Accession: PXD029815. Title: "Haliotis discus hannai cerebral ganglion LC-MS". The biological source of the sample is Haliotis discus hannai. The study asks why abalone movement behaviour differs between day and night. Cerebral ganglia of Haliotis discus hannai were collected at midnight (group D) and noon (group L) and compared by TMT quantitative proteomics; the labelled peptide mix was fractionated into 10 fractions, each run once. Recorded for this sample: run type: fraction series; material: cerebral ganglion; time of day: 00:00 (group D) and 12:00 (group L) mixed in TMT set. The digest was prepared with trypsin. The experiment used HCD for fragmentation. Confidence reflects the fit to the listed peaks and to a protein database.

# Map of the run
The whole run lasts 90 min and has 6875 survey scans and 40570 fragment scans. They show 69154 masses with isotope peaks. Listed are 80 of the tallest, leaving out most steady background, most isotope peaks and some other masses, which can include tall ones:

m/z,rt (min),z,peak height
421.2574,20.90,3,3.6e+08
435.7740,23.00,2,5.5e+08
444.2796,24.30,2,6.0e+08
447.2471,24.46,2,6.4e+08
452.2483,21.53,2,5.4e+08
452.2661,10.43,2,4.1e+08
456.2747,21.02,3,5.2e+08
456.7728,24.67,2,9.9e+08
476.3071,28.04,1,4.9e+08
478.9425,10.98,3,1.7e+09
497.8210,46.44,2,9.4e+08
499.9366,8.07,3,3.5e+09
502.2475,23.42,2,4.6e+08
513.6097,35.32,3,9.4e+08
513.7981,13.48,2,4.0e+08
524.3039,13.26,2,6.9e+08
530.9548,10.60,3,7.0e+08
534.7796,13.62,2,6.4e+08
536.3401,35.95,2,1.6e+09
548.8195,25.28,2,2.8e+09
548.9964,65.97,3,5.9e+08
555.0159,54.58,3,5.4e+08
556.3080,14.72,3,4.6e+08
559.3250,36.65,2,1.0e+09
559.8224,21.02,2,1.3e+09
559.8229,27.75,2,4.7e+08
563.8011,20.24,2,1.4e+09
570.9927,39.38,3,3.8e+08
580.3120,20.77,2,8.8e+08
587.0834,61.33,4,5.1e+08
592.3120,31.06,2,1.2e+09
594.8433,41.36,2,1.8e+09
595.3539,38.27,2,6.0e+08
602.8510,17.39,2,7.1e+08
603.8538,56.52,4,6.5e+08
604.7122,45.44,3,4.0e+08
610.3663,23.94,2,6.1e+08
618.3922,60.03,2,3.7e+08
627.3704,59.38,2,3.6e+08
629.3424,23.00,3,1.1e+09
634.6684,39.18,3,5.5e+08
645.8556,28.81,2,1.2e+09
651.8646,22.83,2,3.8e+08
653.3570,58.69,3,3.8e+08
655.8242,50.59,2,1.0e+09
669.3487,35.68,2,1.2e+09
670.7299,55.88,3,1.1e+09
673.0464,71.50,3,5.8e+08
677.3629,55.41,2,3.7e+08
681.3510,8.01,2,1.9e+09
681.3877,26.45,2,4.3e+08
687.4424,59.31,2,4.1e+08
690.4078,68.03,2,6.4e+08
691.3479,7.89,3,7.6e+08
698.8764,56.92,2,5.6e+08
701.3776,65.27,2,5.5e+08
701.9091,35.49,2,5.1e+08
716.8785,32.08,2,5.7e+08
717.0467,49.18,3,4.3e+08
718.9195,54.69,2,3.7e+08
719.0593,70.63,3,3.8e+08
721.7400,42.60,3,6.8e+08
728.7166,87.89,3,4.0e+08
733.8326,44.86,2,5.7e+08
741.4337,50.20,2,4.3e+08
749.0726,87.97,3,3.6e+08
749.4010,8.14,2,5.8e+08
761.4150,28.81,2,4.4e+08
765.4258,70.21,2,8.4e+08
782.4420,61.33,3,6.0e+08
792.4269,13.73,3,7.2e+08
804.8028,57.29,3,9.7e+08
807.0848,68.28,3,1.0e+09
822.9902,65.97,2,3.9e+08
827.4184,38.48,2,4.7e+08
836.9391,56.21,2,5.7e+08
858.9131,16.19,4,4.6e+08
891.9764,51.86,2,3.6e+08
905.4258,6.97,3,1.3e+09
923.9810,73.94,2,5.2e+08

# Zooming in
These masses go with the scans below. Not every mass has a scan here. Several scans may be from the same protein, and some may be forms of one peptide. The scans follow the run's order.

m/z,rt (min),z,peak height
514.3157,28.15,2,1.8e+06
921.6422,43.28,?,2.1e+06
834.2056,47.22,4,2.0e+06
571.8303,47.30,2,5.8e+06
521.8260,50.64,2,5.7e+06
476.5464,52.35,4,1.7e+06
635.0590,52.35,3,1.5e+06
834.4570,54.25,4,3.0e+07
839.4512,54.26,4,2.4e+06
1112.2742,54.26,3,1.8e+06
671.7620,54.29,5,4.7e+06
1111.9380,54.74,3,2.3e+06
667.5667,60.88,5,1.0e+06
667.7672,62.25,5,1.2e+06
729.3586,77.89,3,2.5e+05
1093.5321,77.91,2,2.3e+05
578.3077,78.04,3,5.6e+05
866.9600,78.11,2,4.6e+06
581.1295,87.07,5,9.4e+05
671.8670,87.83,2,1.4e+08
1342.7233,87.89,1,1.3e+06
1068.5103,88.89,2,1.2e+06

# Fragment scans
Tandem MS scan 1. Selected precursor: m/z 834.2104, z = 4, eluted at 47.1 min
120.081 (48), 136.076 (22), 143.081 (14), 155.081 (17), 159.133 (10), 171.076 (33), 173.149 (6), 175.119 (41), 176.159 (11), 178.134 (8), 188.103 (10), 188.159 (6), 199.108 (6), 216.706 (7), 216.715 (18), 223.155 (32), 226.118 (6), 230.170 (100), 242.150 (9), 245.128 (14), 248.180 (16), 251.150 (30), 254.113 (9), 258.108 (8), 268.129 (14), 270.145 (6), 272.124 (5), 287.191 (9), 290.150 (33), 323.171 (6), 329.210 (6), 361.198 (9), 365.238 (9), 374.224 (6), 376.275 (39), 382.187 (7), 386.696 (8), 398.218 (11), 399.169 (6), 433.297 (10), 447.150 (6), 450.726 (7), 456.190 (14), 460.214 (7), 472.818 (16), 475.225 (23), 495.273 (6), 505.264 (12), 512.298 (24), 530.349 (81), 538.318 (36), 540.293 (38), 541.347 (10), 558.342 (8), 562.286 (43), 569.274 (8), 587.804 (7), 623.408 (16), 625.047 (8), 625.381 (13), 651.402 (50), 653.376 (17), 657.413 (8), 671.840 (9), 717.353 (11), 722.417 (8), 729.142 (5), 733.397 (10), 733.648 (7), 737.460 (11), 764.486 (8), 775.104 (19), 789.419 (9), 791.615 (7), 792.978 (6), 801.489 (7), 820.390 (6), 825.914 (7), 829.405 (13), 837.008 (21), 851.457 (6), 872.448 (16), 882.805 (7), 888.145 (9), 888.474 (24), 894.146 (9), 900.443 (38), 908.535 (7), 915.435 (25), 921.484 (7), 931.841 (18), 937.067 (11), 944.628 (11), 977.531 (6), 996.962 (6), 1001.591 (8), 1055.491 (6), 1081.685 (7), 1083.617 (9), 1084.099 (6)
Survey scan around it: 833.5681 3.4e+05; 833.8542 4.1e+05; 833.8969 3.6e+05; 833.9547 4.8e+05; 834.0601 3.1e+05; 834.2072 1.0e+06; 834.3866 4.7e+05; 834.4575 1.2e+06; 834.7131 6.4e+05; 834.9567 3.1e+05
Best candidate: [TMT6plex]-AAFLHIQNDGTYESIAQYHGK[TMT6plex]PGK[TMT6plex] via the M+1 peak
Confidence in the match: about even
Not ruled out: nothing close
Protein: Hemocyanin type 1 (A0A7R6RYX0, Haliotis discus), if the peptide is right
Peak assignments:
  120.08 immonium F
  136.08 immonium Y
  230.17 cleaved tag
  376.28 y1+
  433.30 y2+
  472.82 y5++
  530.35 y3+
  541.35 y6++
  944.63 y5+
  1081.69 y6+

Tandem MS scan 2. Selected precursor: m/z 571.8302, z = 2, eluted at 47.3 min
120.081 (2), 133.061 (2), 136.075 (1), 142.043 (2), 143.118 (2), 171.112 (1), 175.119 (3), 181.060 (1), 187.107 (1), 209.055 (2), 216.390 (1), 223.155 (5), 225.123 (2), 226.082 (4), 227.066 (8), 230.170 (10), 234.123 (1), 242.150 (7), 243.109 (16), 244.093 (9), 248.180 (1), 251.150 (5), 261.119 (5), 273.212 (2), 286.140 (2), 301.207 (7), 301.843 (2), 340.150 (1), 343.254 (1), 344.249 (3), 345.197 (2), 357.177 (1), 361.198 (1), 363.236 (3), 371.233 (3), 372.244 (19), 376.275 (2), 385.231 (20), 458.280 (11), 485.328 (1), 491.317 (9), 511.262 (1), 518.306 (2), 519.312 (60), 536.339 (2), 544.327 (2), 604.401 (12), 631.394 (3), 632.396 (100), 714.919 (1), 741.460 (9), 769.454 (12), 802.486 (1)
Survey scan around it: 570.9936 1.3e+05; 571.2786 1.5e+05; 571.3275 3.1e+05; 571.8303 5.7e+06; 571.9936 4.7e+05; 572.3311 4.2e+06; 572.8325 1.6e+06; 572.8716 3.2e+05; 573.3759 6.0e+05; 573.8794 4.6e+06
Best candidate: [TMT6plex]-AAFLHIQN
Confidence in the match: almost certain
Not ruled out: nothing close
Protein: Hemocyanin type 1 (A0A7R6RYX0, Haliotis discus)
Peak assignments:
  120.08 immonium F
  133.06 y1+
  223.16 int. LH-CO
  230.17 cleaved tag
  242.15 int. IQ
  243.11 y2-H2O+
  244.09 y2-NH3+
  251.15 int. LH
  261.12 y2+
  273.21 a1+
  301.21 b1+
  344.25 a2+
  357.18 y3-NH3+
  372.24 b2+
  385.23 b5++
  491.32 a3+
  511.26 y4+
  519.31 b3+
  604.40 a4+
  632.40 b4+
  741.46 a5+
  769.45 b5+

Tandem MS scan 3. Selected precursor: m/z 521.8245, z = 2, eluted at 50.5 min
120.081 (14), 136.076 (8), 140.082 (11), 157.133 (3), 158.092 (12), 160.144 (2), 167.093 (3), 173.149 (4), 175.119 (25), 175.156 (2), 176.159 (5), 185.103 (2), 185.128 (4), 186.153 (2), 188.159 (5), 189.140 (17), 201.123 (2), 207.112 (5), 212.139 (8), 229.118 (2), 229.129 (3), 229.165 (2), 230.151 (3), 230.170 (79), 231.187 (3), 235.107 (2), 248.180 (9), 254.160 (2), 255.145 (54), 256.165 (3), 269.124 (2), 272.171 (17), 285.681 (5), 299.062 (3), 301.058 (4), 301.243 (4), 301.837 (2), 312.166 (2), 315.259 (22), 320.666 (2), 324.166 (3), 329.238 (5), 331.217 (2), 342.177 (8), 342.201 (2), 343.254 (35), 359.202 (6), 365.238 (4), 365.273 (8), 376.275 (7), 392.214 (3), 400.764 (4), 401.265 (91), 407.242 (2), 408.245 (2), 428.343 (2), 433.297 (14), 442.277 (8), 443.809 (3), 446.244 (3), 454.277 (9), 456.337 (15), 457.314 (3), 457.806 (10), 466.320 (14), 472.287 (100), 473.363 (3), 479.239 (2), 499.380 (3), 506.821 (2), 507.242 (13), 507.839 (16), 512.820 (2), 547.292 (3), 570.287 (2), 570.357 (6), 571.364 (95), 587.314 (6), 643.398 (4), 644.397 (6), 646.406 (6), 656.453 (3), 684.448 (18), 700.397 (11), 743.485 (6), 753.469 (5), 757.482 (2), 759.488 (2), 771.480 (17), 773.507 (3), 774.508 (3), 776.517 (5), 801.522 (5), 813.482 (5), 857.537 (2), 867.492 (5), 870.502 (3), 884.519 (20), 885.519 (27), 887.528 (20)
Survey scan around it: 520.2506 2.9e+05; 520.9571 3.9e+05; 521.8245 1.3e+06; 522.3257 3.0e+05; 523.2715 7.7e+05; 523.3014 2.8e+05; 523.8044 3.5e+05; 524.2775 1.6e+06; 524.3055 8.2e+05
Best candidate: [TMT6plex]-IIDLSPR
Confidence in the match: almost certain
Not ruled out: nothing close
Protein: Hemocyanin type 1 (A0A7R6RYX0, Haliotis discus)
Peak assignments:
  158.09 y1-NH3+
  175.12 y1+
  201.12 int. LS
  229.12 int. ID
  230.17 cleaved tag
  254.16 y2-H2O+
  255.15 y2-NH3+
  272.17 y2+
  315.26 a1+
  342.18 y3-NH3+
  342.20 int. IDL
  343.25 b1+
  359.20 y3+
  428.34 a2+
  454.28 y4-H2O+
  456.34 b2+
  472.29 y4+
  512.82 parent-H2O++
  570.29 y5-NH3+
  571.36 b3+
  587.31 y5+
  656.45 a4+
  684.45 b4+
  700.40 y6+
  743.49 a5+
  753.47 b5-H2O+
  771.48 b5+

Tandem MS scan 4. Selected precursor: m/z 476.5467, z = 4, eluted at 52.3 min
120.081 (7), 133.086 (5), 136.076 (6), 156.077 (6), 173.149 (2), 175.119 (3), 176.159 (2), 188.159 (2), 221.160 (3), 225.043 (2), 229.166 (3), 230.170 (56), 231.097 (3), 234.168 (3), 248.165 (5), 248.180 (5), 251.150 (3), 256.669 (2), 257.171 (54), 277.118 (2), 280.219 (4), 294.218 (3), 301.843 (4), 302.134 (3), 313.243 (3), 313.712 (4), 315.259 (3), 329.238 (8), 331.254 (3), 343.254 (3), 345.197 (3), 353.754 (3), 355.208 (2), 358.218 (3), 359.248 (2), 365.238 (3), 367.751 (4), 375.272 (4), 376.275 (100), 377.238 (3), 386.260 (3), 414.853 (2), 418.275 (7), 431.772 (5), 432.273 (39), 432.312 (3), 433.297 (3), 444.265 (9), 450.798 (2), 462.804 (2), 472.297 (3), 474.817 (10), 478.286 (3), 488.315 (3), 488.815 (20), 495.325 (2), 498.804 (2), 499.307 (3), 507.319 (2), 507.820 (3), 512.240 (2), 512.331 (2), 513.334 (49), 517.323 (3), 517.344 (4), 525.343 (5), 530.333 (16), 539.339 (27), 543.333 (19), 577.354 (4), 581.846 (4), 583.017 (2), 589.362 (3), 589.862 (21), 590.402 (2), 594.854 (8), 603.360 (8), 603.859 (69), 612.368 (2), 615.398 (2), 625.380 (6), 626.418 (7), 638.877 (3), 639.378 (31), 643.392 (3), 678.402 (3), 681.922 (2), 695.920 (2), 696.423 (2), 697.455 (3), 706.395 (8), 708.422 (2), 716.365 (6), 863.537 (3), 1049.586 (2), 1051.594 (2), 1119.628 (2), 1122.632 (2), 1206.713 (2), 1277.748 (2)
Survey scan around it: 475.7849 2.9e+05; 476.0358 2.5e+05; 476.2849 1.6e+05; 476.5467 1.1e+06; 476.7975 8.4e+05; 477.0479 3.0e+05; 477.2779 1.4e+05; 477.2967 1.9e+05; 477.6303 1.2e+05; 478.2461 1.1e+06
Best candidate: [TMT6plex]-K[TMT6plex]FEITEALHK[TMT6plex]
Confidence in the match: almost certain
Not ruled out: nothing close
Protein: Hemocyanin type 1 (A0A7R6RYX0, Haliotis discus)
Peak assignments:
  120.08 immonium F
  230.17 cleaved tag
  231.10 int. TE
  251.15 int. LH
  257.17 y2++
  277.12 int. FE
  294.22 b1++
  302.13 int. TEA
  313.71 y3++
  359.25 y1-NH3+
  367.75 b2++
  376.28 y1+
  432.27 b3++
  488.82 b4++
  495.33 y2-H2O+
  513.33 y2+
  530.33 b5-H2O++
  539.34 b5++
  594.85 b6-H2O++
  603.86 b6++
  626.42 y3+
  639.38 b7++
  695.92 b8++
  696.42 b8++ 13C
  697.46 y4+
  863.54 b3+
  1206.71 b6+
  1277.75 b7+

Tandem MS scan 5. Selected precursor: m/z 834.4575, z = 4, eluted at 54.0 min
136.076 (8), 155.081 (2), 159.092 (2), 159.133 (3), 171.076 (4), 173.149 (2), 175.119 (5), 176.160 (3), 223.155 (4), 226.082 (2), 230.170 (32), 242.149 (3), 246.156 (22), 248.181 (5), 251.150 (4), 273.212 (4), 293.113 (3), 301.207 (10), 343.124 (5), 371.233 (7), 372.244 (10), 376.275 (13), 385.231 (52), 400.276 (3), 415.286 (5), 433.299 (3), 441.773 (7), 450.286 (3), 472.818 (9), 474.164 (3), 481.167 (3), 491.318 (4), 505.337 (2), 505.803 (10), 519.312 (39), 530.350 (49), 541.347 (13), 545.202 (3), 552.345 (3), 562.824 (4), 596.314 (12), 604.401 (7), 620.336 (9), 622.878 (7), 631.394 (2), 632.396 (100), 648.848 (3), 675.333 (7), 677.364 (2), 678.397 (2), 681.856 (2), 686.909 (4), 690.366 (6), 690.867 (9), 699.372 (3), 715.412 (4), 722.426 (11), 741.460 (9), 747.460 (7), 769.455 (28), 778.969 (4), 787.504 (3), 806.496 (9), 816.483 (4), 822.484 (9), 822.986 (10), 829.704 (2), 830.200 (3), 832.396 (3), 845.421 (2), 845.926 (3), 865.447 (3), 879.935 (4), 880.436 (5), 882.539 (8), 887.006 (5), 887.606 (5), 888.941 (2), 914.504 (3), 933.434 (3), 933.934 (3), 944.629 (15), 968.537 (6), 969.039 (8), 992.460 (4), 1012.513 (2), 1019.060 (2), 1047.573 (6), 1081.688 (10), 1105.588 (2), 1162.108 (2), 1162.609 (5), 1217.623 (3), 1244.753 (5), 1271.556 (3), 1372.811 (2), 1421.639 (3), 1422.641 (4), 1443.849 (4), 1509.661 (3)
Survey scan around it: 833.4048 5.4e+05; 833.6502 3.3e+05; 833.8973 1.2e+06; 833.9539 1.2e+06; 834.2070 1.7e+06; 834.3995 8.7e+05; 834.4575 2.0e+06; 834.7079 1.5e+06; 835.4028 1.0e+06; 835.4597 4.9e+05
Best candidate: [TMT6plex]-AAFLHIQNDGTYESIAQYHGK[TMT6plex]PGK[TMT6plex] via the M+2 peak
Confidence in the match: almost certain
Not ruled out: nothing close
Protein: Hemocyanin type 1 (A0A7R6RYX0, Haliotis discus)
Peak assignments:
  136.08 immonium Y
  155.08 int. PG
  223.16 int. LH-CO
  230.17 cleaved tag
  242.15 int. IQ
  251.15 int. LH
  273.21 a1+
  293.11 int. YE
  301.21 b1+
  372.24 b2+
  376.28 y1+
  385.23 b5++
  415.29 y2-H2O+
  433.30 y2+
  441.77 b6++
  472.82 y5++
  491.32 a3+
  505.80 b7++
  519.31 b3+
  530.35 y3+
  541.35 y6++
  552.35 int. HGK[TMT6plex]
  562.82 b8++
  604.40 a4+
  620.34 b9++
  622.88 y7++
  632.40 b4+
  648.85 b10++
  678.40 y8-NH3++
  686.91 y8++
  690.37 b11-H2O++
  690.87 b11-H2O++ 13C
  699.37 b11++
  715.41 int. YHGK[TMT6plex]
  722.43 y9++
  741.46 a5+
  769.46 b5+
  778.97 y10++
  822.48 y11++
  822.99 y11++ 13C
  829.70 parent-NH3++++
  845.42 b13++
  845.93 b13++ 13C
  879.94 b14-H2O++
  880.44 b14-H2O++ 13C
  882.54 b6+
  887.01 y12++
  887.61 y4+
  888.94 b14++
  944.63 y5+
  968.54 y13++
  969.04 y13++ 13C
  1019.06 y14++
  1047.57 y15++
  1081.69 y6+
  1162.11 y17++
  1162.61 y17++ 13C
  1217.62 y18-NH3++
  1244.75 y7+
  1372.81 y8+
  1443.85 y9+

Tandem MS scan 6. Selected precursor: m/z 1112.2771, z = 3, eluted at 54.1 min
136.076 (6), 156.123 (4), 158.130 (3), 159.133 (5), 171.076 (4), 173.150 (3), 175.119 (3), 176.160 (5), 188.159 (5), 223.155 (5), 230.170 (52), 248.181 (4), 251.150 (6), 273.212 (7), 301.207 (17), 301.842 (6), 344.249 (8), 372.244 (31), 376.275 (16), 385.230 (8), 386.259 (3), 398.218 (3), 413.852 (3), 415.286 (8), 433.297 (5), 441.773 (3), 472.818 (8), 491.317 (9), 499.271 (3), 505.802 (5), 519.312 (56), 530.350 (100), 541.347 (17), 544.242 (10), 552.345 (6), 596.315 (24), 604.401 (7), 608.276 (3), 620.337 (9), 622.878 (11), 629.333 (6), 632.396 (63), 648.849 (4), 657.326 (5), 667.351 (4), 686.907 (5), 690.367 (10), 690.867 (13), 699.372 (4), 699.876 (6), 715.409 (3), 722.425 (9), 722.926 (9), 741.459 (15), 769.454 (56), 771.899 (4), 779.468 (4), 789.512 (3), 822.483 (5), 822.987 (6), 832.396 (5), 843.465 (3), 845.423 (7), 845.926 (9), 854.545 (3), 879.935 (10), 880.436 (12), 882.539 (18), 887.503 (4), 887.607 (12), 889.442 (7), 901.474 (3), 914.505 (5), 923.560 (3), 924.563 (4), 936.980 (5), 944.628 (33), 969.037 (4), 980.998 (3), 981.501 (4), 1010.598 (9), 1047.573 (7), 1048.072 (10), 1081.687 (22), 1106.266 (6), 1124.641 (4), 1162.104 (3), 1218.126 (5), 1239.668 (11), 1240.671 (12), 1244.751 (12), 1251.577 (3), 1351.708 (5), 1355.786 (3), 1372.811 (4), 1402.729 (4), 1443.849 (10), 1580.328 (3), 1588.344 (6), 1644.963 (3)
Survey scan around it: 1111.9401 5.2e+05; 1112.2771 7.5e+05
Best candidate: [TMT6plex]-AAFLHIQNDGTYESIAQYHGK[TMT6plex]PGK[TMT6plex] via the M+2 peak
Confidence in the match: almost certain
Not ruled out: nothing close
Protein: Hemocyanin type 1 (A0A7R6RYX0, Haliotis discus)
Peak assignments:
  136.08 immonium Y
  223.16 int. LH-CO
  230.17 cleaved tag
  251.15 int. LH
  273.21 a1+
  301.21 b1+
  344.25 a2+
  372.24 b2+
  376.28 y1+
  385.23 b5++
  398.22 int. FLH
  415.29 y2-H2O+
  433.30 y2+
  441.77 b6++
  472.82 y5++
  491.32 a3+
  505.80 b7++
  519.31 b3+
  530.35 y3+
  541.35 y6++
  552.35 int. HGK[TMT6plex]
  604.40 a4+
  620.34 b9++
  622.88 y7++
  632.40 b4+
  648.85 b10++
  686.91 y8++
  690.37 b11-H2O++
  690.87 b11-H2O++ 13C
  699.37 b11++
  699.88 b11++ 13C
  715.41 int. YHGK[TMT6plex]
  722.43 y9++
  722.93 y9++ 13C
  741.46 a5+
  769.45 b5+
  771.90 b12-H2O++
  822.48 y11++
  822.99 y11++ 13C
  845.42 b13++
  845.93 b13++ 13C
  854.55 a6+
  879.94 b14-H2O++
  880.44 b14-H2O++ 13C
  882.54 b6+
  887.61 y4+
  944.63 y5+
  981.00 b16++
  981.50 b16++ 13C
  1010.60 b7+
  1047.57 y15++
  1048.07 y15++ 13C
  1081.69 y6+
  1124.64 b8+
  1162.10 y17++
  1239.67 b9+
  1240.67 b9+ 13C
  1244.75 y7+
  1355.79 y8-NH3+
  1372.81 y8+
  1443.85 y9+

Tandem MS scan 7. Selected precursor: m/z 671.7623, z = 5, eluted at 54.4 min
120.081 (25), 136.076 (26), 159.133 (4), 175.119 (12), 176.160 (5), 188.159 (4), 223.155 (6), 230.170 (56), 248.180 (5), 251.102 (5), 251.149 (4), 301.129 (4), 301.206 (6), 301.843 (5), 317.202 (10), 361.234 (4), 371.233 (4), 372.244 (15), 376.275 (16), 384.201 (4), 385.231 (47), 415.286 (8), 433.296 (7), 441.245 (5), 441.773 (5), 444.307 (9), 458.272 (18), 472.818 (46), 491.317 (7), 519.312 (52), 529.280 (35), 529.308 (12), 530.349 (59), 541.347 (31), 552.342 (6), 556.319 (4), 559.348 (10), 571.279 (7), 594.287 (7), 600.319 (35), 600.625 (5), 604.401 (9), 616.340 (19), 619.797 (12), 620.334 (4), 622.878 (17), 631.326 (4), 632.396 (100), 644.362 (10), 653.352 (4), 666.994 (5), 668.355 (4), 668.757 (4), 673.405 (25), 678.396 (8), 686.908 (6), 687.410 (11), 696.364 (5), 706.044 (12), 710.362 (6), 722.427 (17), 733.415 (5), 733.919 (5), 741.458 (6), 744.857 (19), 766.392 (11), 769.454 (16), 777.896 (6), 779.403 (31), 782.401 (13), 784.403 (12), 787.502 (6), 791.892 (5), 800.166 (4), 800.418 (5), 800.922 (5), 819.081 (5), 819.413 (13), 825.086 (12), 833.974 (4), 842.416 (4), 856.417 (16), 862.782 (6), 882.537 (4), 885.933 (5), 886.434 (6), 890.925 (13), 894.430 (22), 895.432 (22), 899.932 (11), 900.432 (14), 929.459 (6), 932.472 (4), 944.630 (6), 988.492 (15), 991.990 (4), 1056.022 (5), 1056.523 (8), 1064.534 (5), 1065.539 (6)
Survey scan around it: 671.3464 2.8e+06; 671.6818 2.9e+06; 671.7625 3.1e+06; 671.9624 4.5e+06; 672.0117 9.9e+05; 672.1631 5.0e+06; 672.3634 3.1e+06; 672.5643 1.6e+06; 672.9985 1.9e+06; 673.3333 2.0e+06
Against scan 2, this peptide measures about 2212.13 Da heavier. The peaks in common include that scan's b1+, b2+, b3+, b4+, b5+ and b5++.
Best candidate: [TMT6plex]-AAFLHIQNDGTYESIAQYHGK[TMT6plex]PGK[TMT6plex] + a sodium ion in place of a proton (+21.982 Da) (site open)
Confidence in the match: highly likely
Not ruled out: nothing close
Protein: Hemocyanin type 1 (A0A7R6RYX0, Haliotis discus)
Peak assignments:
  120.08 immonium F
  136.08 immonium Y
  223.16 int. LH-CO
  230.17 cleaved tag
  251.15 int. LH
  301.13 int. YH
  301.21 b1+
  361.23 y6+++
  372.24 b2+
  376.28 y1+
  385.23 b5++
  415.29 y2-H2O+
  433.30 y2+
  441.77 b6++
  444.31 y4++
  458.27 y8+++
  472.82 y5++
  491.32 a3+
  519.31 b3+
  530.35 y3+
  541.35 y6++
  552.34 int. HGK[TMT6plex]
  604.40 a4+
  622.88 y7++
  631.33 b9++
  632.40 b4+
  668.36 parent-NH3^5
  678.40 y8-NH3++
  686.91 y8++
  687.41 y8++ 13C
  710.36 b11++
  722.43 y9++
  741.46 a5+
  769.45 b5+
  782.40 y17+++
  791.89 b12++
  825.09 y18+++
  856.42 b13++
  862.78 y19+++
  882.54 b6+
  890.93 b14-H2O++
  899.93 b14++
  900.43 b14++ 13C
  944.63 y5+
  991.99 b16++
  1056.02 b17++
  1056.52 b17++ 13C

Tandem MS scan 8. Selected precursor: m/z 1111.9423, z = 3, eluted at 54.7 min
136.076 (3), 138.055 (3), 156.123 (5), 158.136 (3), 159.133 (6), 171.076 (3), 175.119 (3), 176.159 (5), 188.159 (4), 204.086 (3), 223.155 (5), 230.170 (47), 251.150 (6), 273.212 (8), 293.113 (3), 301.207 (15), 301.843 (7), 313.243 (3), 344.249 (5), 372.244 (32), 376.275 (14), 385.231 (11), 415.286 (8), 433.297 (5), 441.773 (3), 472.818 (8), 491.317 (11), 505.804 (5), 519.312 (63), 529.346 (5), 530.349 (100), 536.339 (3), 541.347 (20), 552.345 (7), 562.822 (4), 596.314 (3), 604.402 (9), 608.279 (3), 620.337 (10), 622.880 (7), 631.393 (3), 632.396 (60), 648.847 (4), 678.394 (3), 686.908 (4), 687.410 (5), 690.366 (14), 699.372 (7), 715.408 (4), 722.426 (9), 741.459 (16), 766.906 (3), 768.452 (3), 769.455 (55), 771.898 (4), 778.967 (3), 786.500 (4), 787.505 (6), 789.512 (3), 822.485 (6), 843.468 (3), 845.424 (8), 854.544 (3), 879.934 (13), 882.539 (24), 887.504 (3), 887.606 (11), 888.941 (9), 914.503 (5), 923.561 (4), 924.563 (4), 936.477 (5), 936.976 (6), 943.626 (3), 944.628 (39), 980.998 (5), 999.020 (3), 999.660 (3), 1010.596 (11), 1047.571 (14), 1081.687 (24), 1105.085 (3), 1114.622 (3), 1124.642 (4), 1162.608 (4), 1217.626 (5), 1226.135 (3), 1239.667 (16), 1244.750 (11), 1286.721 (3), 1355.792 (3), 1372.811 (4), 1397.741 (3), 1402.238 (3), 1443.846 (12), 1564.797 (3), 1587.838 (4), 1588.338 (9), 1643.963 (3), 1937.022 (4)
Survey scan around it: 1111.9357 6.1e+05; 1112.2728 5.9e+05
Best candidate: [TMT6plex]-AAFLHIQNDGTYESIAQYHGK[TMT6plex]PGK[TMT6plex] via the M+1 peak
Confidence in the match: almost certain
Not ruled out: nothing close
Protein: Hemocyanin type 1 (A0A7R6RYX0, Haliotis discus)
Peak assignments:
  136.08 immonium Y
  223.16 int. LH-CO
  230.17 cleaved tag
  251.15 int. LH
  273.21 a1+
  293.11 int. YE
  301.21 b1+
  344.25 a2+
  372.24 b2+
  376.28 y1+
  385.23 b5++
  415.29 y2-H2O+
  433.30 y2+
  441.77 b6++
  472.82 y5++
  491.32 a3+
  505.80 b7++
  519.31 b3+
  530.35 y3+
  541.35 y6++
  552.35 int. HGK[TMT6plex]
  562.82 b8++
  604.40 a4+
  620.34 b9++
  622.88 y7++
  632.40 b4+
  648.85 b10++
  678.39 y8-NH3++
  686.91 y8++
  687.41 y8++ 13C
  690.37 b11-H2O++
  699.37 b11++
  715.41 int. YHGK[TMT6plex]
  722.43 y9++
  741.46 a5+
  769.46 b5+
  771.90 b12-H2O++
  778.97 y10++
  822.49 y11++
  845.42 b13++
  854.54 a6+
  879.93 b14-H2O++
  882.54 b6+
  887.61 y4+
  888.94 b14++
  936.48 b15-H2O++
  936.98 b15-NH3++
  944.63 y5+
  981.00 b16++
  1010.60 b7+
  1047.57 y15++
  1081.69 y6+
  1105.09 y16++
  1124.64 b8+
  1217.63 y18-NH3++
  1226.14 y18++
  1239.67 b9+
  1244.75 y7+
  1355.79 y8-NH3+
  1372.81 y8+
  1397.74 b11+
  1402.24 b21++
  1443.85 y9+
  1643.96 y11+

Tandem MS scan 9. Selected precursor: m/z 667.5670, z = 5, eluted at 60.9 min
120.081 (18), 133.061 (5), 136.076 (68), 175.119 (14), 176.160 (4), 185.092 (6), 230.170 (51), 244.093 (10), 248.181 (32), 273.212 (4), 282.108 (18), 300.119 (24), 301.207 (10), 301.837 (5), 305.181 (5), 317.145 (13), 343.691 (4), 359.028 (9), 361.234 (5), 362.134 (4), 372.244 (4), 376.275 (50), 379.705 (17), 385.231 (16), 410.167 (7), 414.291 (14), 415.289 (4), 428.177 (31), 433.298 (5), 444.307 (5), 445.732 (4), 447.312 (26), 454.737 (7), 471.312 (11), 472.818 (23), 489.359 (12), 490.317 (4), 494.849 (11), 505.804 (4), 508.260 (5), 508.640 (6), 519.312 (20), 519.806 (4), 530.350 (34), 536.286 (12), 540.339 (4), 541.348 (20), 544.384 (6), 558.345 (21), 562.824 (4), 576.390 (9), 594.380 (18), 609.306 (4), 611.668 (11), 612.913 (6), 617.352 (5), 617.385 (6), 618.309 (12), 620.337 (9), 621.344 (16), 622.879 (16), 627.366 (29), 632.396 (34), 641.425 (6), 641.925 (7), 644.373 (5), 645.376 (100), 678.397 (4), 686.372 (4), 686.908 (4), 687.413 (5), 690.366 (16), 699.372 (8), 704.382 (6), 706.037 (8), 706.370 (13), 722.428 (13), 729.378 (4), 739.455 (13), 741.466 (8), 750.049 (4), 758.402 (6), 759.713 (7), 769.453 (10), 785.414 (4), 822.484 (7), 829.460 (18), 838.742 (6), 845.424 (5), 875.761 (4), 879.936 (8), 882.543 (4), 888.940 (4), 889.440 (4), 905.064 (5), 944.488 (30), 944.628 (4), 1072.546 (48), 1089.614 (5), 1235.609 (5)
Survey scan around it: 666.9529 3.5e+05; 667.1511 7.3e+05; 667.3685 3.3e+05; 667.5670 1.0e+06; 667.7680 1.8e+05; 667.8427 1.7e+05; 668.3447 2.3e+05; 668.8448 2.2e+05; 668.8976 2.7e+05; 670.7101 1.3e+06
Best candidate: [TMT6plex]-AAFLHIQNDGTYESIAQYHGK[TMT6plex]PGK[TMT6plex] via the M+1 peak
Confidence in the match: almost certain
Not ruled out: nothing close
Protein: Hemocyanin type 1 (A0A7R6RYX0, Haliotis discus)
Peak assignments:
  120.08 immonium F
  136.08 immonium Y
  230.17 cleaved tag
  273.21 a1+
  301.21 b1+
  361.23 y6+++
  372.24 b2+
  376.28 y1+
  385.23 b5++
  415.29 y2-H2O+
  433.30 y2+
  444.31 y4++
  472.82 y5++
  505.80 b7++
  519.31 b3+
  530.35 y3+
  541.35 y6++
  562.82 b8++
  620.34 b9++
  622.88 y7++
  632.40 b4+
  678.40 y8-NH3++
  686.91 y8++
  687.41 y8++ 13C
  690.37 b11-H2O++
  699.37 b11++
  722.43 y9++
  769.45 b5+
  822.48 y11++
  845.42 b13++
  879.94 b14-H2O++
  882.54 b6+
  888.94 b14++
  889.44 b14++ 13C
  944.63 y5+

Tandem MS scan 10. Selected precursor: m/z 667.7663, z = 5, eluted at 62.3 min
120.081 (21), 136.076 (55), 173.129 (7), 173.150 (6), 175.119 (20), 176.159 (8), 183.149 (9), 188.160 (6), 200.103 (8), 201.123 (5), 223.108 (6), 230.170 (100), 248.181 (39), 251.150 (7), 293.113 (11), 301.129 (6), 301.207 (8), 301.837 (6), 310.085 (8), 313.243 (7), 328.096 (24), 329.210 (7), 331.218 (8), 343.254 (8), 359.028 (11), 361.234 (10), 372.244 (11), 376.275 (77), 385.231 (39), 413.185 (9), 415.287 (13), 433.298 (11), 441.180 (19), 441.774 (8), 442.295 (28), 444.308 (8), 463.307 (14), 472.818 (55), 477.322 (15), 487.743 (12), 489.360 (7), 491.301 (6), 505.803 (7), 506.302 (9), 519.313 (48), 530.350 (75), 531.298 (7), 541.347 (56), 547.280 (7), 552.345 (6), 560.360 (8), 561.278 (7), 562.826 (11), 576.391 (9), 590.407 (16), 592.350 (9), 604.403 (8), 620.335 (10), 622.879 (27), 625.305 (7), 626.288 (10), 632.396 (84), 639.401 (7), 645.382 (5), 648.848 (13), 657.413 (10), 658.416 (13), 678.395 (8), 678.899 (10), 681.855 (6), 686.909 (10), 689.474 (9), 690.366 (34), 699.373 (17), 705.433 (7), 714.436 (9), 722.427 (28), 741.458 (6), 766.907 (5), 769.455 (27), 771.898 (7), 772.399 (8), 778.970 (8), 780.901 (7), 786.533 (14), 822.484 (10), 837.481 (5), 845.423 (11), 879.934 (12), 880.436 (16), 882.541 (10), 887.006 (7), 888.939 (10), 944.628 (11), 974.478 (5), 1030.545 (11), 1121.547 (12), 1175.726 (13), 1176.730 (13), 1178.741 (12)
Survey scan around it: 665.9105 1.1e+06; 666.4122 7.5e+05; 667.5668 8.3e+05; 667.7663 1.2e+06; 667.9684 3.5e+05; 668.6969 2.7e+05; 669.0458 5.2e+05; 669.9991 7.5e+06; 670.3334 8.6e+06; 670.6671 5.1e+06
Best candidate: [TMT6plex]-AAFLHIQNDGTYESIAQYHGK[TMT6plex]PGK[TMT6plex] via the M+2 peak
Confidence in the match: almost certain
Not ruled out: nothing close
Protein: Hemocyanin type 1 (A0A7R6RYX0, Haliotis discus)
Peak assignments:
  120.08 immonium F
  136.08 immonium Y
  173.13 int. SI-CO
  200.10 int. AQ
  201.12 int. SI
  230.17 cleaved tag
  251.15 int. LH
  293.11 int. YE
  301.13 int. YH
  301.21 b1+
  361.23 y6+++
  372.24 b2+
  376.28 y1+
  385.23 b5++
  415.29 y2-H2O+
  433.30 y2+
  441.77 b6++
  444.31 y4++
  472.82 y5++
  505.80 b7++
  506.30 b7++ 13C
  519.31 b3+
  530.35 y3+
  541.35 y6++
  552.35 int. HGK[TMT6plex]
  562.83 b8++
  604.40 a4+
  620.34 b9++
  622.88 y7++
  632.40 b4+
  648.85 b10++
  678.40 y8-NH3++
  678.90 y8-NH3++ 13C
  686.91 y8++
  690.37 b11-H2O++
  699.37 b11++
  722.43 y9++
  741.46 a5+
  769.46 b5+
  771.90 b12-H2O++
  772.40 b12-H2O++ 13C
  778.97 y10++
  780.90 b12++
  822.48 y11++
  845.42 b13++
  879.93 b14-H2O++
  880.44 b14-NH3++
  882.54 b6+
  887.01 y12++
  888.94 b14++
  944.63 y5+

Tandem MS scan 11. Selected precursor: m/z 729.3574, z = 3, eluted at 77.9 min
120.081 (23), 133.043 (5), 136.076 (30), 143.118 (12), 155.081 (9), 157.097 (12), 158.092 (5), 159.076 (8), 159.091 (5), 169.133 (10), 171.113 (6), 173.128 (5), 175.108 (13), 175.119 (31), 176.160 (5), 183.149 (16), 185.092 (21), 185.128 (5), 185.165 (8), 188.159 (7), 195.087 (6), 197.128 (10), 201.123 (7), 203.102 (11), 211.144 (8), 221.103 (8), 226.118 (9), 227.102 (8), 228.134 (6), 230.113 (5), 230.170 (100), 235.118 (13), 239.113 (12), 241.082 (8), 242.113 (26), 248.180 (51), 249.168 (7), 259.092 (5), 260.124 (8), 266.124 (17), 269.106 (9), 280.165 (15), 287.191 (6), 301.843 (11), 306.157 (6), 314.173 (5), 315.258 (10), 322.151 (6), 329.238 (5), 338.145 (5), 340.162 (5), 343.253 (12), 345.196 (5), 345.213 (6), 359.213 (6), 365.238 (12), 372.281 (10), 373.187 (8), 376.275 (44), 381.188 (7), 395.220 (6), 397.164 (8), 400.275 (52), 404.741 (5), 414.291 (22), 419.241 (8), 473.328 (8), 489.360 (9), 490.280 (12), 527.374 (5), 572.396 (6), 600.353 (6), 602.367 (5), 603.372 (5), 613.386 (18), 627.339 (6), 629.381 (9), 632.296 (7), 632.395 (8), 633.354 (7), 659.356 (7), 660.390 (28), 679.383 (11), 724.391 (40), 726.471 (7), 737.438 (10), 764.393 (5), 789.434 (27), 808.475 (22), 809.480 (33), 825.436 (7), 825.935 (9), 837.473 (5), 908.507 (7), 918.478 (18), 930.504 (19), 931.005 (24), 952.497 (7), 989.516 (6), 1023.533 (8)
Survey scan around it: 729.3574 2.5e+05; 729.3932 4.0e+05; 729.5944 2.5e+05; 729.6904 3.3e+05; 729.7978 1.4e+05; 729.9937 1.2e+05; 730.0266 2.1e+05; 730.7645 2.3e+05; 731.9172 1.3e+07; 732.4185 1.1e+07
Best candidate: [TMT6plex]-GLPYEEANC[Carbamidomethyl]AINLMHQP
Confidence in the match: highly likely
Not ruled out: nothing close
Protein: Hemocyanin type 1 (A0A7R6RYX0, Haliotis discus)
Peak assignments:
  133.04 immonium C(cam)
  136.08 immonium Y
  226.12 y2-H2O+
  227.10 y2-NH3+
  230.17 cleaved tag
  287.19 b1+
  372.28 a2+
  381.19 y3+
  400.28 b2+
  632.40 a4+
  660.39 b4+
  789.43 b5+
  918.48 b6+
  989.52 b7+

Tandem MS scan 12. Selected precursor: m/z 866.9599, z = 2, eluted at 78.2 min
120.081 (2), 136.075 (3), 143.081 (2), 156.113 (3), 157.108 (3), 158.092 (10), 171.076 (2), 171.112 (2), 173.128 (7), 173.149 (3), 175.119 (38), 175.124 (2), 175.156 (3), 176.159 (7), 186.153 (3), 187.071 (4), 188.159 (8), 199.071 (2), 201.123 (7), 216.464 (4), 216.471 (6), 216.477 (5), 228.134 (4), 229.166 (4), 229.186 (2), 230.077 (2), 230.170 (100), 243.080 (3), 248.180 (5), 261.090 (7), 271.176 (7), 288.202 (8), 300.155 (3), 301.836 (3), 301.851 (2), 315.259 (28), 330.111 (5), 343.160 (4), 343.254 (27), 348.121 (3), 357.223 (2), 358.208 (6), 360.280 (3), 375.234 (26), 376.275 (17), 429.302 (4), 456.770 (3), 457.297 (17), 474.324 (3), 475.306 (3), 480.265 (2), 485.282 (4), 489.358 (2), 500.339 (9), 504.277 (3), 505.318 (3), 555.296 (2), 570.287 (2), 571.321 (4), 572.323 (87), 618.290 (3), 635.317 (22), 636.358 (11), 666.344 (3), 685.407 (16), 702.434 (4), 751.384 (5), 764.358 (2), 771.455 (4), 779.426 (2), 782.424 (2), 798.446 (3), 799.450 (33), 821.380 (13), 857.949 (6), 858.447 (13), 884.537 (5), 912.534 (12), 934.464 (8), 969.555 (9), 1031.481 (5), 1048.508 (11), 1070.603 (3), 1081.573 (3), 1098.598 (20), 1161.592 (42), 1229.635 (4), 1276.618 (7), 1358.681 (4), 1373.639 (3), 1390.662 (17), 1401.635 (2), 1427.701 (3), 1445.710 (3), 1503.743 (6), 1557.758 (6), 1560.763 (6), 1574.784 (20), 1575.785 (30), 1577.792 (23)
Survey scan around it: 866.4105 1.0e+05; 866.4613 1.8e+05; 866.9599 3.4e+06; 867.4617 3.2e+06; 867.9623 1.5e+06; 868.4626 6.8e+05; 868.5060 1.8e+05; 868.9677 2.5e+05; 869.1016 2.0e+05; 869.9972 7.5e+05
Best candidate: [TMT6plex]-LNDLNLGEMESLR
Confidence in the match: almost certain
Not ruled out: nothing close
Protein: Hemocyanin type 1 (A0A7R6RYX0, Haliotis discus)
Peak assignments:
  157.11 y1-H2O+
  158.09 y1-NH3+
  171.11 int. LG
  173.13 int. SL-CO
  175.12 y1+
  187.07 int. GE
  201.12 int. SL
  228.13 int. LN
  230.08 int. ND
  230.17 cleaved tag
  243.08 int. EM-H2O
  261.09 int. EM
  271.18 y2-NH3+
  288.20 y2+
  300.16 int. LGE
  315.26 a1+
  330.11 int. MES-H2O
  343.16 int. NDL
  343.25 b1+
  348.12 int. MES
  357.22 y3-H2O+
  358.21 y3-NH3+
  375.23 y3+
  429.30 a2+
  457.30 b2+
  504.28 y4+
  555.30 b3-NH3+
  572.32 b3+
  618.29 y5-NH3+
  635.32 y5+
  685.41 b4+
  764.36 y6+
  771.46 a5+
  782.42 b5-NH3+
  799.45 b5+
  821.38 y7+
  857.95 parent-H2O++
  858.45 parent-NH3++
  884.54 a6+
  912.53 b6+
  934.46 y8+
  969.56 b7+
  1031.48 y9-NH3+
  1048.51 y9+
  1070.60 a8+
  1081.57 b8-NH3+
  1098.60 b8+
  1161.59 y10+
  1229.64 b9+
  1276.62 y11+
  1358.68 b10+
  1373.64 y12-NH3+
  1390.66 y12+
  1427.70 b11-H2O+
  1445.71 b11+

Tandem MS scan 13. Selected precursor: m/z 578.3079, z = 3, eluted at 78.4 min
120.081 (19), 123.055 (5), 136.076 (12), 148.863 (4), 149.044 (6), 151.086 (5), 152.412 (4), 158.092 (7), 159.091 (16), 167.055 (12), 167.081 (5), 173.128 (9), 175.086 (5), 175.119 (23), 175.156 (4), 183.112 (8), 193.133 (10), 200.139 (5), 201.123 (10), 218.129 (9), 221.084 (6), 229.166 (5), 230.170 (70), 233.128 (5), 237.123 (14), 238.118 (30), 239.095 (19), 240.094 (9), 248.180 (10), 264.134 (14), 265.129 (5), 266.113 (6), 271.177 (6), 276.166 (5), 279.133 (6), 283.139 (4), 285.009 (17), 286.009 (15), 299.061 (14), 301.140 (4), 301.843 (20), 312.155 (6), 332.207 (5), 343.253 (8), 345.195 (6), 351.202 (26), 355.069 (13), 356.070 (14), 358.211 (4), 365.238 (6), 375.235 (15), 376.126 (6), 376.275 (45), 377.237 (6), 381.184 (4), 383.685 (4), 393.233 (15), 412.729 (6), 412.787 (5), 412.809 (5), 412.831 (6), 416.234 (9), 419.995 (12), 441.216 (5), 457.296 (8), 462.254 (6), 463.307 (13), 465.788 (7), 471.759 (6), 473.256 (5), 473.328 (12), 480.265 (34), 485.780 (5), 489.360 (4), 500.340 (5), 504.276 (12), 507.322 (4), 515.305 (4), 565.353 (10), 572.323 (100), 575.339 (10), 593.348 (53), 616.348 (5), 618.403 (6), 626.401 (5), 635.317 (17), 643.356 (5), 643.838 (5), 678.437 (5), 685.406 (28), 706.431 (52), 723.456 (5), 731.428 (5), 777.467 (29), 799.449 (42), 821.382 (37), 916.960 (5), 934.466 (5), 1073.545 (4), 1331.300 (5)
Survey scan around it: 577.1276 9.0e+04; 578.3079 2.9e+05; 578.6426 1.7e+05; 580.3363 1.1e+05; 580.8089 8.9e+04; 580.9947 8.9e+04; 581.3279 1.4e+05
Same neutral mass as scan 12, at another charge and at about the same time. The peaks in common include that scan's b4+, b5+, y1+, y3+, y4+, y5+, y7+ and y8+.
Best candidate: [TMT6plex]-LNDLNLGEMESLR
Confidence in the match: almost certain
Not ruled out: nothing close
Protein: Hemocyanin type 1 (A0A7R6RYX0, Haliotis discus)
Peak assignments:
  158.09 y1-NH3+
  175.12 y1+
  230.17 cleaved tag
  271.18 y2-NH3+
  343.25 b1+
  358.21 y3-NH3+
  375.24 y3+
  457.30 b2+
  504.28 y4+
  572.32 b3+
  635.32 y5+
  685.41 b4+
  799.45 b5+
  821.38 y7+
  934.47 y8+

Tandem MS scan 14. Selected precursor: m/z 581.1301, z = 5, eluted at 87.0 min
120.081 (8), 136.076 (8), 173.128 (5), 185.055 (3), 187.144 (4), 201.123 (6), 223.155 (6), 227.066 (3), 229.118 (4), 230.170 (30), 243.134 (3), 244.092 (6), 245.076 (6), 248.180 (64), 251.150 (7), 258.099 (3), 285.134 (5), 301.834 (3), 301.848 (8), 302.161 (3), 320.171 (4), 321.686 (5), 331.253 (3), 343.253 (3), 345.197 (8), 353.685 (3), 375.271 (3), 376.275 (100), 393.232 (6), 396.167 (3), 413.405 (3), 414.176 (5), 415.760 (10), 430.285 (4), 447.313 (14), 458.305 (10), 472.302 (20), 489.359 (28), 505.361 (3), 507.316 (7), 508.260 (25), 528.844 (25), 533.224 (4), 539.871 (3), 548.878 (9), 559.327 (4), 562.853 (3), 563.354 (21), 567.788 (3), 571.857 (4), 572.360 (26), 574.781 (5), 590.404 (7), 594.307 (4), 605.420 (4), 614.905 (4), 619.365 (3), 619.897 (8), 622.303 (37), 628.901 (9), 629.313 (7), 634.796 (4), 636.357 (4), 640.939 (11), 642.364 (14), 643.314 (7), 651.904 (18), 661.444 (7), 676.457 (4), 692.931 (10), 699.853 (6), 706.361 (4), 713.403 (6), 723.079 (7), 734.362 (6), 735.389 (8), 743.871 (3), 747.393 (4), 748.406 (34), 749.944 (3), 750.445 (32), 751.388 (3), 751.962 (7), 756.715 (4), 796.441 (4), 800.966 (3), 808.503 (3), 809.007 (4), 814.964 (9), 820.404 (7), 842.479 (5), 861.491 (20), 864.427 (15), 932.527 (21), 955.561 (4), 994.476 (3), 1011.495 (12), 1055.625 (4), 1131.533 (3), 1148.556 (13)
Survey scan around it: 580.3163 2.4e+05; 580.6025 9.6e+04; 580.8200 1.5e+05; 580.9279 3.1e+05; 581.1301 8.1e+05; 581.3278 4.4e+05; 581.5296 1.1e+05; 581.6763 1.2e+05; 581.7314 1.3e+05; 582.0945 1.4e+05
Best candidate: [TMT6plex]-YDNLEFHHLSIPSLDATLK[TMT6plex]AR via the M+3 peak
Confidence in the match: about even
Not ruled out: nothing close
Protein: Hemocyanin type 1 (A0A7R6RYX0, Haliotis discus), if the peptide is right
Peak assignments:
  120.08 immonium F
  136.08 immonium Y
  230.17 cleaved tag
  393.23 b1+
  508.26 b2+
  574.78 b7++
  594.31 a3+
  622.30 b3+
  634.80 b8-NH3++
  643.31 b8++
  699.85 b9++
  734.36 b10-H2O++
  735.39 b4+
  864.43 b5+
  994.48 b6-NH3+
  1011.50 b6+
  1131.53 b7-NH3+
  1148.56 b7+

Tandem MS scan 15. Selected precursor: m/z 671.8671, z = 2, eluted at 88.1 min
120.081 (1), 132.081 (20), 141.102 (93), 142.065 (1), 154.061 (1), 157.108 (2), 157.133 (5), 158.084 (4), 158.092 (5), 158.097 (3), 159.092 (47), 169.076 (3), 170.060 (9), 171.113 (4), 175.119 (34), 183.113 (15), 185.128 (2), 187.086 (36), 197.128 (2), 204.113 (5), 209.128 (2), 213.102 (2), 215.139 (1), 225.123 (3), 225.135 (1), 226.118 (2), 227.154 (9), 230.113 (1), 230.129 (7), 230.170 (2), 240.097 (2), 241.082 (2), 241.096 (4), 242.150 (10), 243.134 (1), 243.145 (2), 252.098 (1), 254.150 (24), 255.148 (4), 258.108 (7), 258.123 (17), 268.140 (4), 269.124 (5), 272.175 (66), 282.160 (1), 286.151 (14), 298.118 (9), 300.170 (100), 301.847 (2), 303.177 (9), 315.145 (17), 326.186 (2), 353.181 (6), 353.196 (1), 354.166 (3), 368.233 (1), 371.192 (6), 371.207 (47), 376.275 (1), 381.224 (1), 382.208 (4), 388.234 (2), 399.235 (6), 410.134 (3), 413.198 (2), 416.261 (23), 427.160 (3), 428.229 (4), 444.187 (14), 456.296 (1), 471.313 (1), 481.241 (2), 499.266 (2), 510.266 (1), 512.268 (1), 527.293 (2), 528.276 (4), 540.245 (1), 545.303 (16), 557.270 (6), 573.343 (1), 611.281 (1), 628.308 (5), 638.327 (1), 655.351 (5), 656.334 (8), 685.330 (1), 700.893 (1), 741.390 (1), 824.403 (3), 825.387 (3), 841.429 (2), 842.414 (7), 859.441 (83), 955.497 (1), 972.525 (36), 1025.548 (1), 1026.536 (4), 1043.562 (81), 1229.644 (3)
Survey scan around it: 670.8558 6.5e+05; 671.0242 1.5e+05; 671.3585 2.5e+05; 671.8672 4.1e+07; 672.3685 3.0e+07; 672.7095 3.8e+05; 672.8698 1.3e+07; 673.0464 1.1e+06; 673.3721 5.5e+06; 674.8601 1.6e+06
Best candidate: LWAIWQELQR
Confidence in the match: almost certain
Not ruled out: nothing close
Protein: Hemocyanin type 1 (A0A7R6RYX0, Haliotis discus)
Peak assignments:
  157.11 y1-H2O+
  157.13 int. AI-CO
  158.09 y1-NH3+
  159.09 immonium W
  175.12 y1+
  185.13 int. AI
  215.14 int. EL-CO
  225.12 int. EL-H2O
  230.11 int. QE-CO
  230.13 int. WA-CO
  240.10 int. QE-H2O
  242.15 int. LQ
  243.13 int. EL
  258.11 int. QE
  258.12 int. WA
  272.18 a2+
  282.16 b2-H2O+
  286.15 y2-NH3+
  300.17 b2+
  303.18 y2+
  315.15 int. WQ
  353.18 int. QEL-H2O
  353.20 b3-H2O+
  371.19 int. QEL
  371.21 b3+
  399.24 y3-NH3+
  416.26 y3+
  428.23 int. IWQ
  444.19 int. WQE
  499.27 int. AIWQ
  527.29 y4-H2O+
  528.28 y4-NH3+
  545.30 y4+
  557.27 int. IWQE
  655.35 y5-H2O+
  656.33 y5-NH3+
  841.43 y6-H2O+
  842.41 y6-NH3+
  859.44 y6+
  955.50 y7-NH3+
  972.53 y7+
  1025.55 y8-H2O+
  1026.54 y8-NH3+
  1043.56 y8+
  1229.64 y9+

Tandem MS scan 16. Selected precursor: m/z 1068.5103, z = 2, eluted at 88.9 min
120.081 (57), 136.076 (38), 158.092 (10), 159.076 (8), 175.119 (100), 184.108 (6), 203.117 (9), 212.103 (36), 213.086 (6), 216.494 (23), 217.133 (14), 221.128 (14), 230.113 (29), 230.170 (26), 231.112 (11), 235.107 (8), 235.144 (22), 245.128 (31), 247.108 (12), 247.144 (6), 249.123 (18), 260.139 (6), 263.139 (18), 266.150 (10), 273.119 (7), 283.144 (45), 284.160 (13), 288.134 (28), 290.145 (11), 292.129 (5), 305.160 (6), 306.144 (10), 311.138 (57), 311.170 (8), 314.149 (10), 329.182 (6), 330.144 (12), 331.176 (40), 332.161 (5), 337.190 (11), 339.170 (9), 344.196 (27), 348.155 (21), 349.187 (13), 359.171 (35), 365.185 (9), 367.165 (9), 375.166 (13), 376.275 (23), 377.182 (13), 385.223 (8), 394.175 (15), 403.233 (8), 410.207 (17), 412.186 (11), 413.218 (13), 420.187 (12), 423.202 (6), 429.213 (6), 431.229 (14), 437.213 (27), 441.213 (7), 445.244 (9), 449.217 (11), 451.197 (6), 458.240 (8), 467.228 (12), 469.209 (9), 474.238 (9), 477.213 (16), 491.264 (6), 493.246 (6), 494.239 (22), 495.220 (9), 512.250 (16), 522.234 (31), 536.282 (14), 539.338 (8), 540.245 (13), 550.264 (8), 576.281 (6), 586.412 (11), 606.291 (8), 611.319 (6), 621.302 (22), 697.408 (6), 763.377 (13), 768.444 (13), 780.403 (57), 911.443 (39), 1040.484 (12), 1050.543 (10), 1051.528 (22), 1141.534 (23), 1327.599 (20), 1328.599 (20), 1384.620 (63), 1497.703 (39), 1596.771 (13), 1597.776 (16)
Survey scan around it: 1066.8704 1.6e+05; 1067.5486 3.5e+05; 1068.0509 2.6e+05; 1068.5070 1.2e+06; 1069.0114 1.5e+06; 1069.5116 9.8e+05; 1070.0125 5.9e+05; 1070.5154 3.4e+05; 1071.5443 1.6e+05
Best candidate: AGTFYVLGGETEMPFVFDR
Confidence in the match: almost certain
Not ruled out: nothing close
Protein: Hemocyanin type 1 (A0A7R6RYX0, Haliotis discus)
Peak assignments:
  120.08 immonium F
  136.08 immonium Y
  158.09 y1-NH3+
  159.08 int. GT
  175.12 y1+
  212.10 b3-H2O+
  217.13 int. PF-CO
  221.13 int. TF-CO
  230.11 b3+
  231.11 int. TF-H2O
  235.14 int. YV-CO
  245.13 int. PF
  247.14 int. FV
  249.12 int. TF
  263.14 int. YV
  273.12 y2-NH3+
  283.14 int. FY-CO
  288.13 int. GTF-H2O
  290.15 y2+
  306.14 int. GTF
  311.14 int. FY
  344.20 int. PFV
  349.19 a4+
  359.17 b4-H2O+
  377.18 b4+
  394.18 int. TFY-H2O
  410.21 int. FYV
  412.19 int. TFY
  420.19 y3-NH3+
  437.21 y3+
  469.21 int. GTFY
  491.26 int. PFVF
  512.25 a5+
  522.23 b5-H2O+
  536.28 y4+
  540.25 b5+
  606.29 int. PFVFD
  621.30 b6-H2O+
  763.38 y6-NH3+
  780.40 y6+
  911.44 y7+
  1040.48 y8+
  1141.53 y9+
  1327.60 y11+
  1328.60 y11+ 13C
  1384.62 y12+
  1497.70 y13+
  1596.77 y14+
  1597.78 y14+ 13C

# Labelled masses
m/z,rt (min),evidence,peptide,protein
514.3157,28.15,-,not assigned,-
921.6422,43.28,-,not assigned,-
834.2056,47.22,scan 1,[TMT6plex]-AAFLHIQNDGTYESIAQYHGK[TMT6plex]PGK[TMT6plex] via the M+1 peak (only a guess),"Hemocyanin type 1 (A0A7R6RYX0), if the peptide is right"
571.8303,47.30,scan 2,[TMT6plex]-AAFLHIQN,Hemocyanin type 1 (A0A7R6RYX0)
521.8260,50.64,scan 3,[TMT6plex]-IIDLSPR,Hemocyanin type 1 (A0A7R6RYX0)
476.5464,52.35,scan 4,[TMT6plex]-K[TMT6plex]FEITEALHK[TMT6plex],Hemocyanin type 1 (A0A7R6RYX0)
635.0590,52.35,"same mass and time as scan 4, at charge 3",[TMT6plex]-K[TMT6plex]FEITEALHK[TMT6plex],Hemocyanin type 1 (A0A7R6RYX0)
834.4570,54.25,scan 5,[TMT6plex]-AAFLHIQNDGTYESIAQYHGK[TMT6plex]PGK[TMT6plex] via the M+2 peak,Hemocyanin type 1 (A0A7R6RYX0)
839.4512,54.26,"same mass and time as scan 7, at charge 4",[TMT6plex]-AAFLHIQNDGTYESIAQYHGK[TMT6plex]PGK[TMT6plex] + a sodium ion in place of a proton (+21.982 Da) (site open),Hemocyanin type 1 (A0A7R6RYX0)
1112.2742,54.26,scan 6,[TMT6plex]-AAFLHIQNDGTYESIAQYHGK[TMT6plex]PGK[TMT6plex] via the M+2 peak,Hemocyanin type 1 (A0A7R6RYX0)
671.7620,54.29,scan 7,"[TMT6plex]-AAFLHIQNDGTYESIAQYHGK[TMT6plex]PGK[TMT6plex] and a sodium ion in place of a proton (+21.982 Da), position not fixed by the fragments",Hemocyanin type 1 (A0A7R6RYX0)
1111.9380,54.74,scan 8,[TMT6plex]-AAFLHIQNDGTYESIAQYHGK[TMT6plex]PGK[TMT6plex] via the M+1 peak,Hemocyanin type 1 (A0A7R6RYX0)
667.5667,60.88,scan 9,[TMT6plex]-AAFLHIQNDGTYESIAQYHGK[TMT6plex]PGK[TMT6plex] via the M+1 peak,Hemocyanin type 1 (A0A7R6RYX0)
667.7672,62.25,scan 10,[TMT6plex]-AAFLHIQNDGTYESIAQYHGK[TMT6plex]PGK[TMT6plex] via the M+2 peak,Hemocyanin type 1 (A0A7R6RYX0)
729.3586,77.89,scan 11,[TMT6plex]-GLPYEEANC[Carbamidomethyl]AINLMHQP,Hemocyanin type 1 (A0A7R6RYX0)
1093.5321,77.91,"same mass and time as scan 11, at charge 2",[TMT6plex]-GLPYEEANC[Carbamidomethyl]AINLMHQP,Hemocyanin type 1 (A0A7R6RYX0)
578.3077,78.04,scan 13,[TMT6plex]-LNDLNLGEMESLR,Hemocyanin type 1 (A0A7R6RYX0)
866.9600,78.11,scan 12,[TMT6plex]-LNDLNLGEMESLR,Hemocyanin type 1 (A0A7R6RYX0)
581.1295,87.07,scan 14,[TMT6plex]-YDNLEFHHLSIPSLDATLK[TMT6plex]AR via the M+3 peak (uncertain),"Hemocyanin type 1 (A0A7R6RYX0), if the peptide is right"
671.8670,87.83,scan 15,LWAIWQELQR,Hemocyanin type 1 (A0A7R6RYX0)
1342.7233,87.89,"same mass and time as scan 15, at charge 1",LWAIWQELQR,Hemocyanin type 1 (A0A7R6RYX0)
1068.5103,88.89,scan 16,AGTFYVLGGETEMPFVFDR,Hemocyanin type 1 (A0A7R6RYX0)

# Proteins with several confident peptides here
- Scans 2, 3, 4, 5, 6, 7, 8, 9, 10, 11, 12, 13, 15 and 16: 8 peptides of Hemocyanin type 1 (A0A7R6RYX0, Haliotis discus). These scans cover residues 1279-1315, 1478-1487, 1490-1506, 1601-1619, 1622-1631 and 1689-1695 of its 3420 residues. Scans 1 and 14 may belong here too.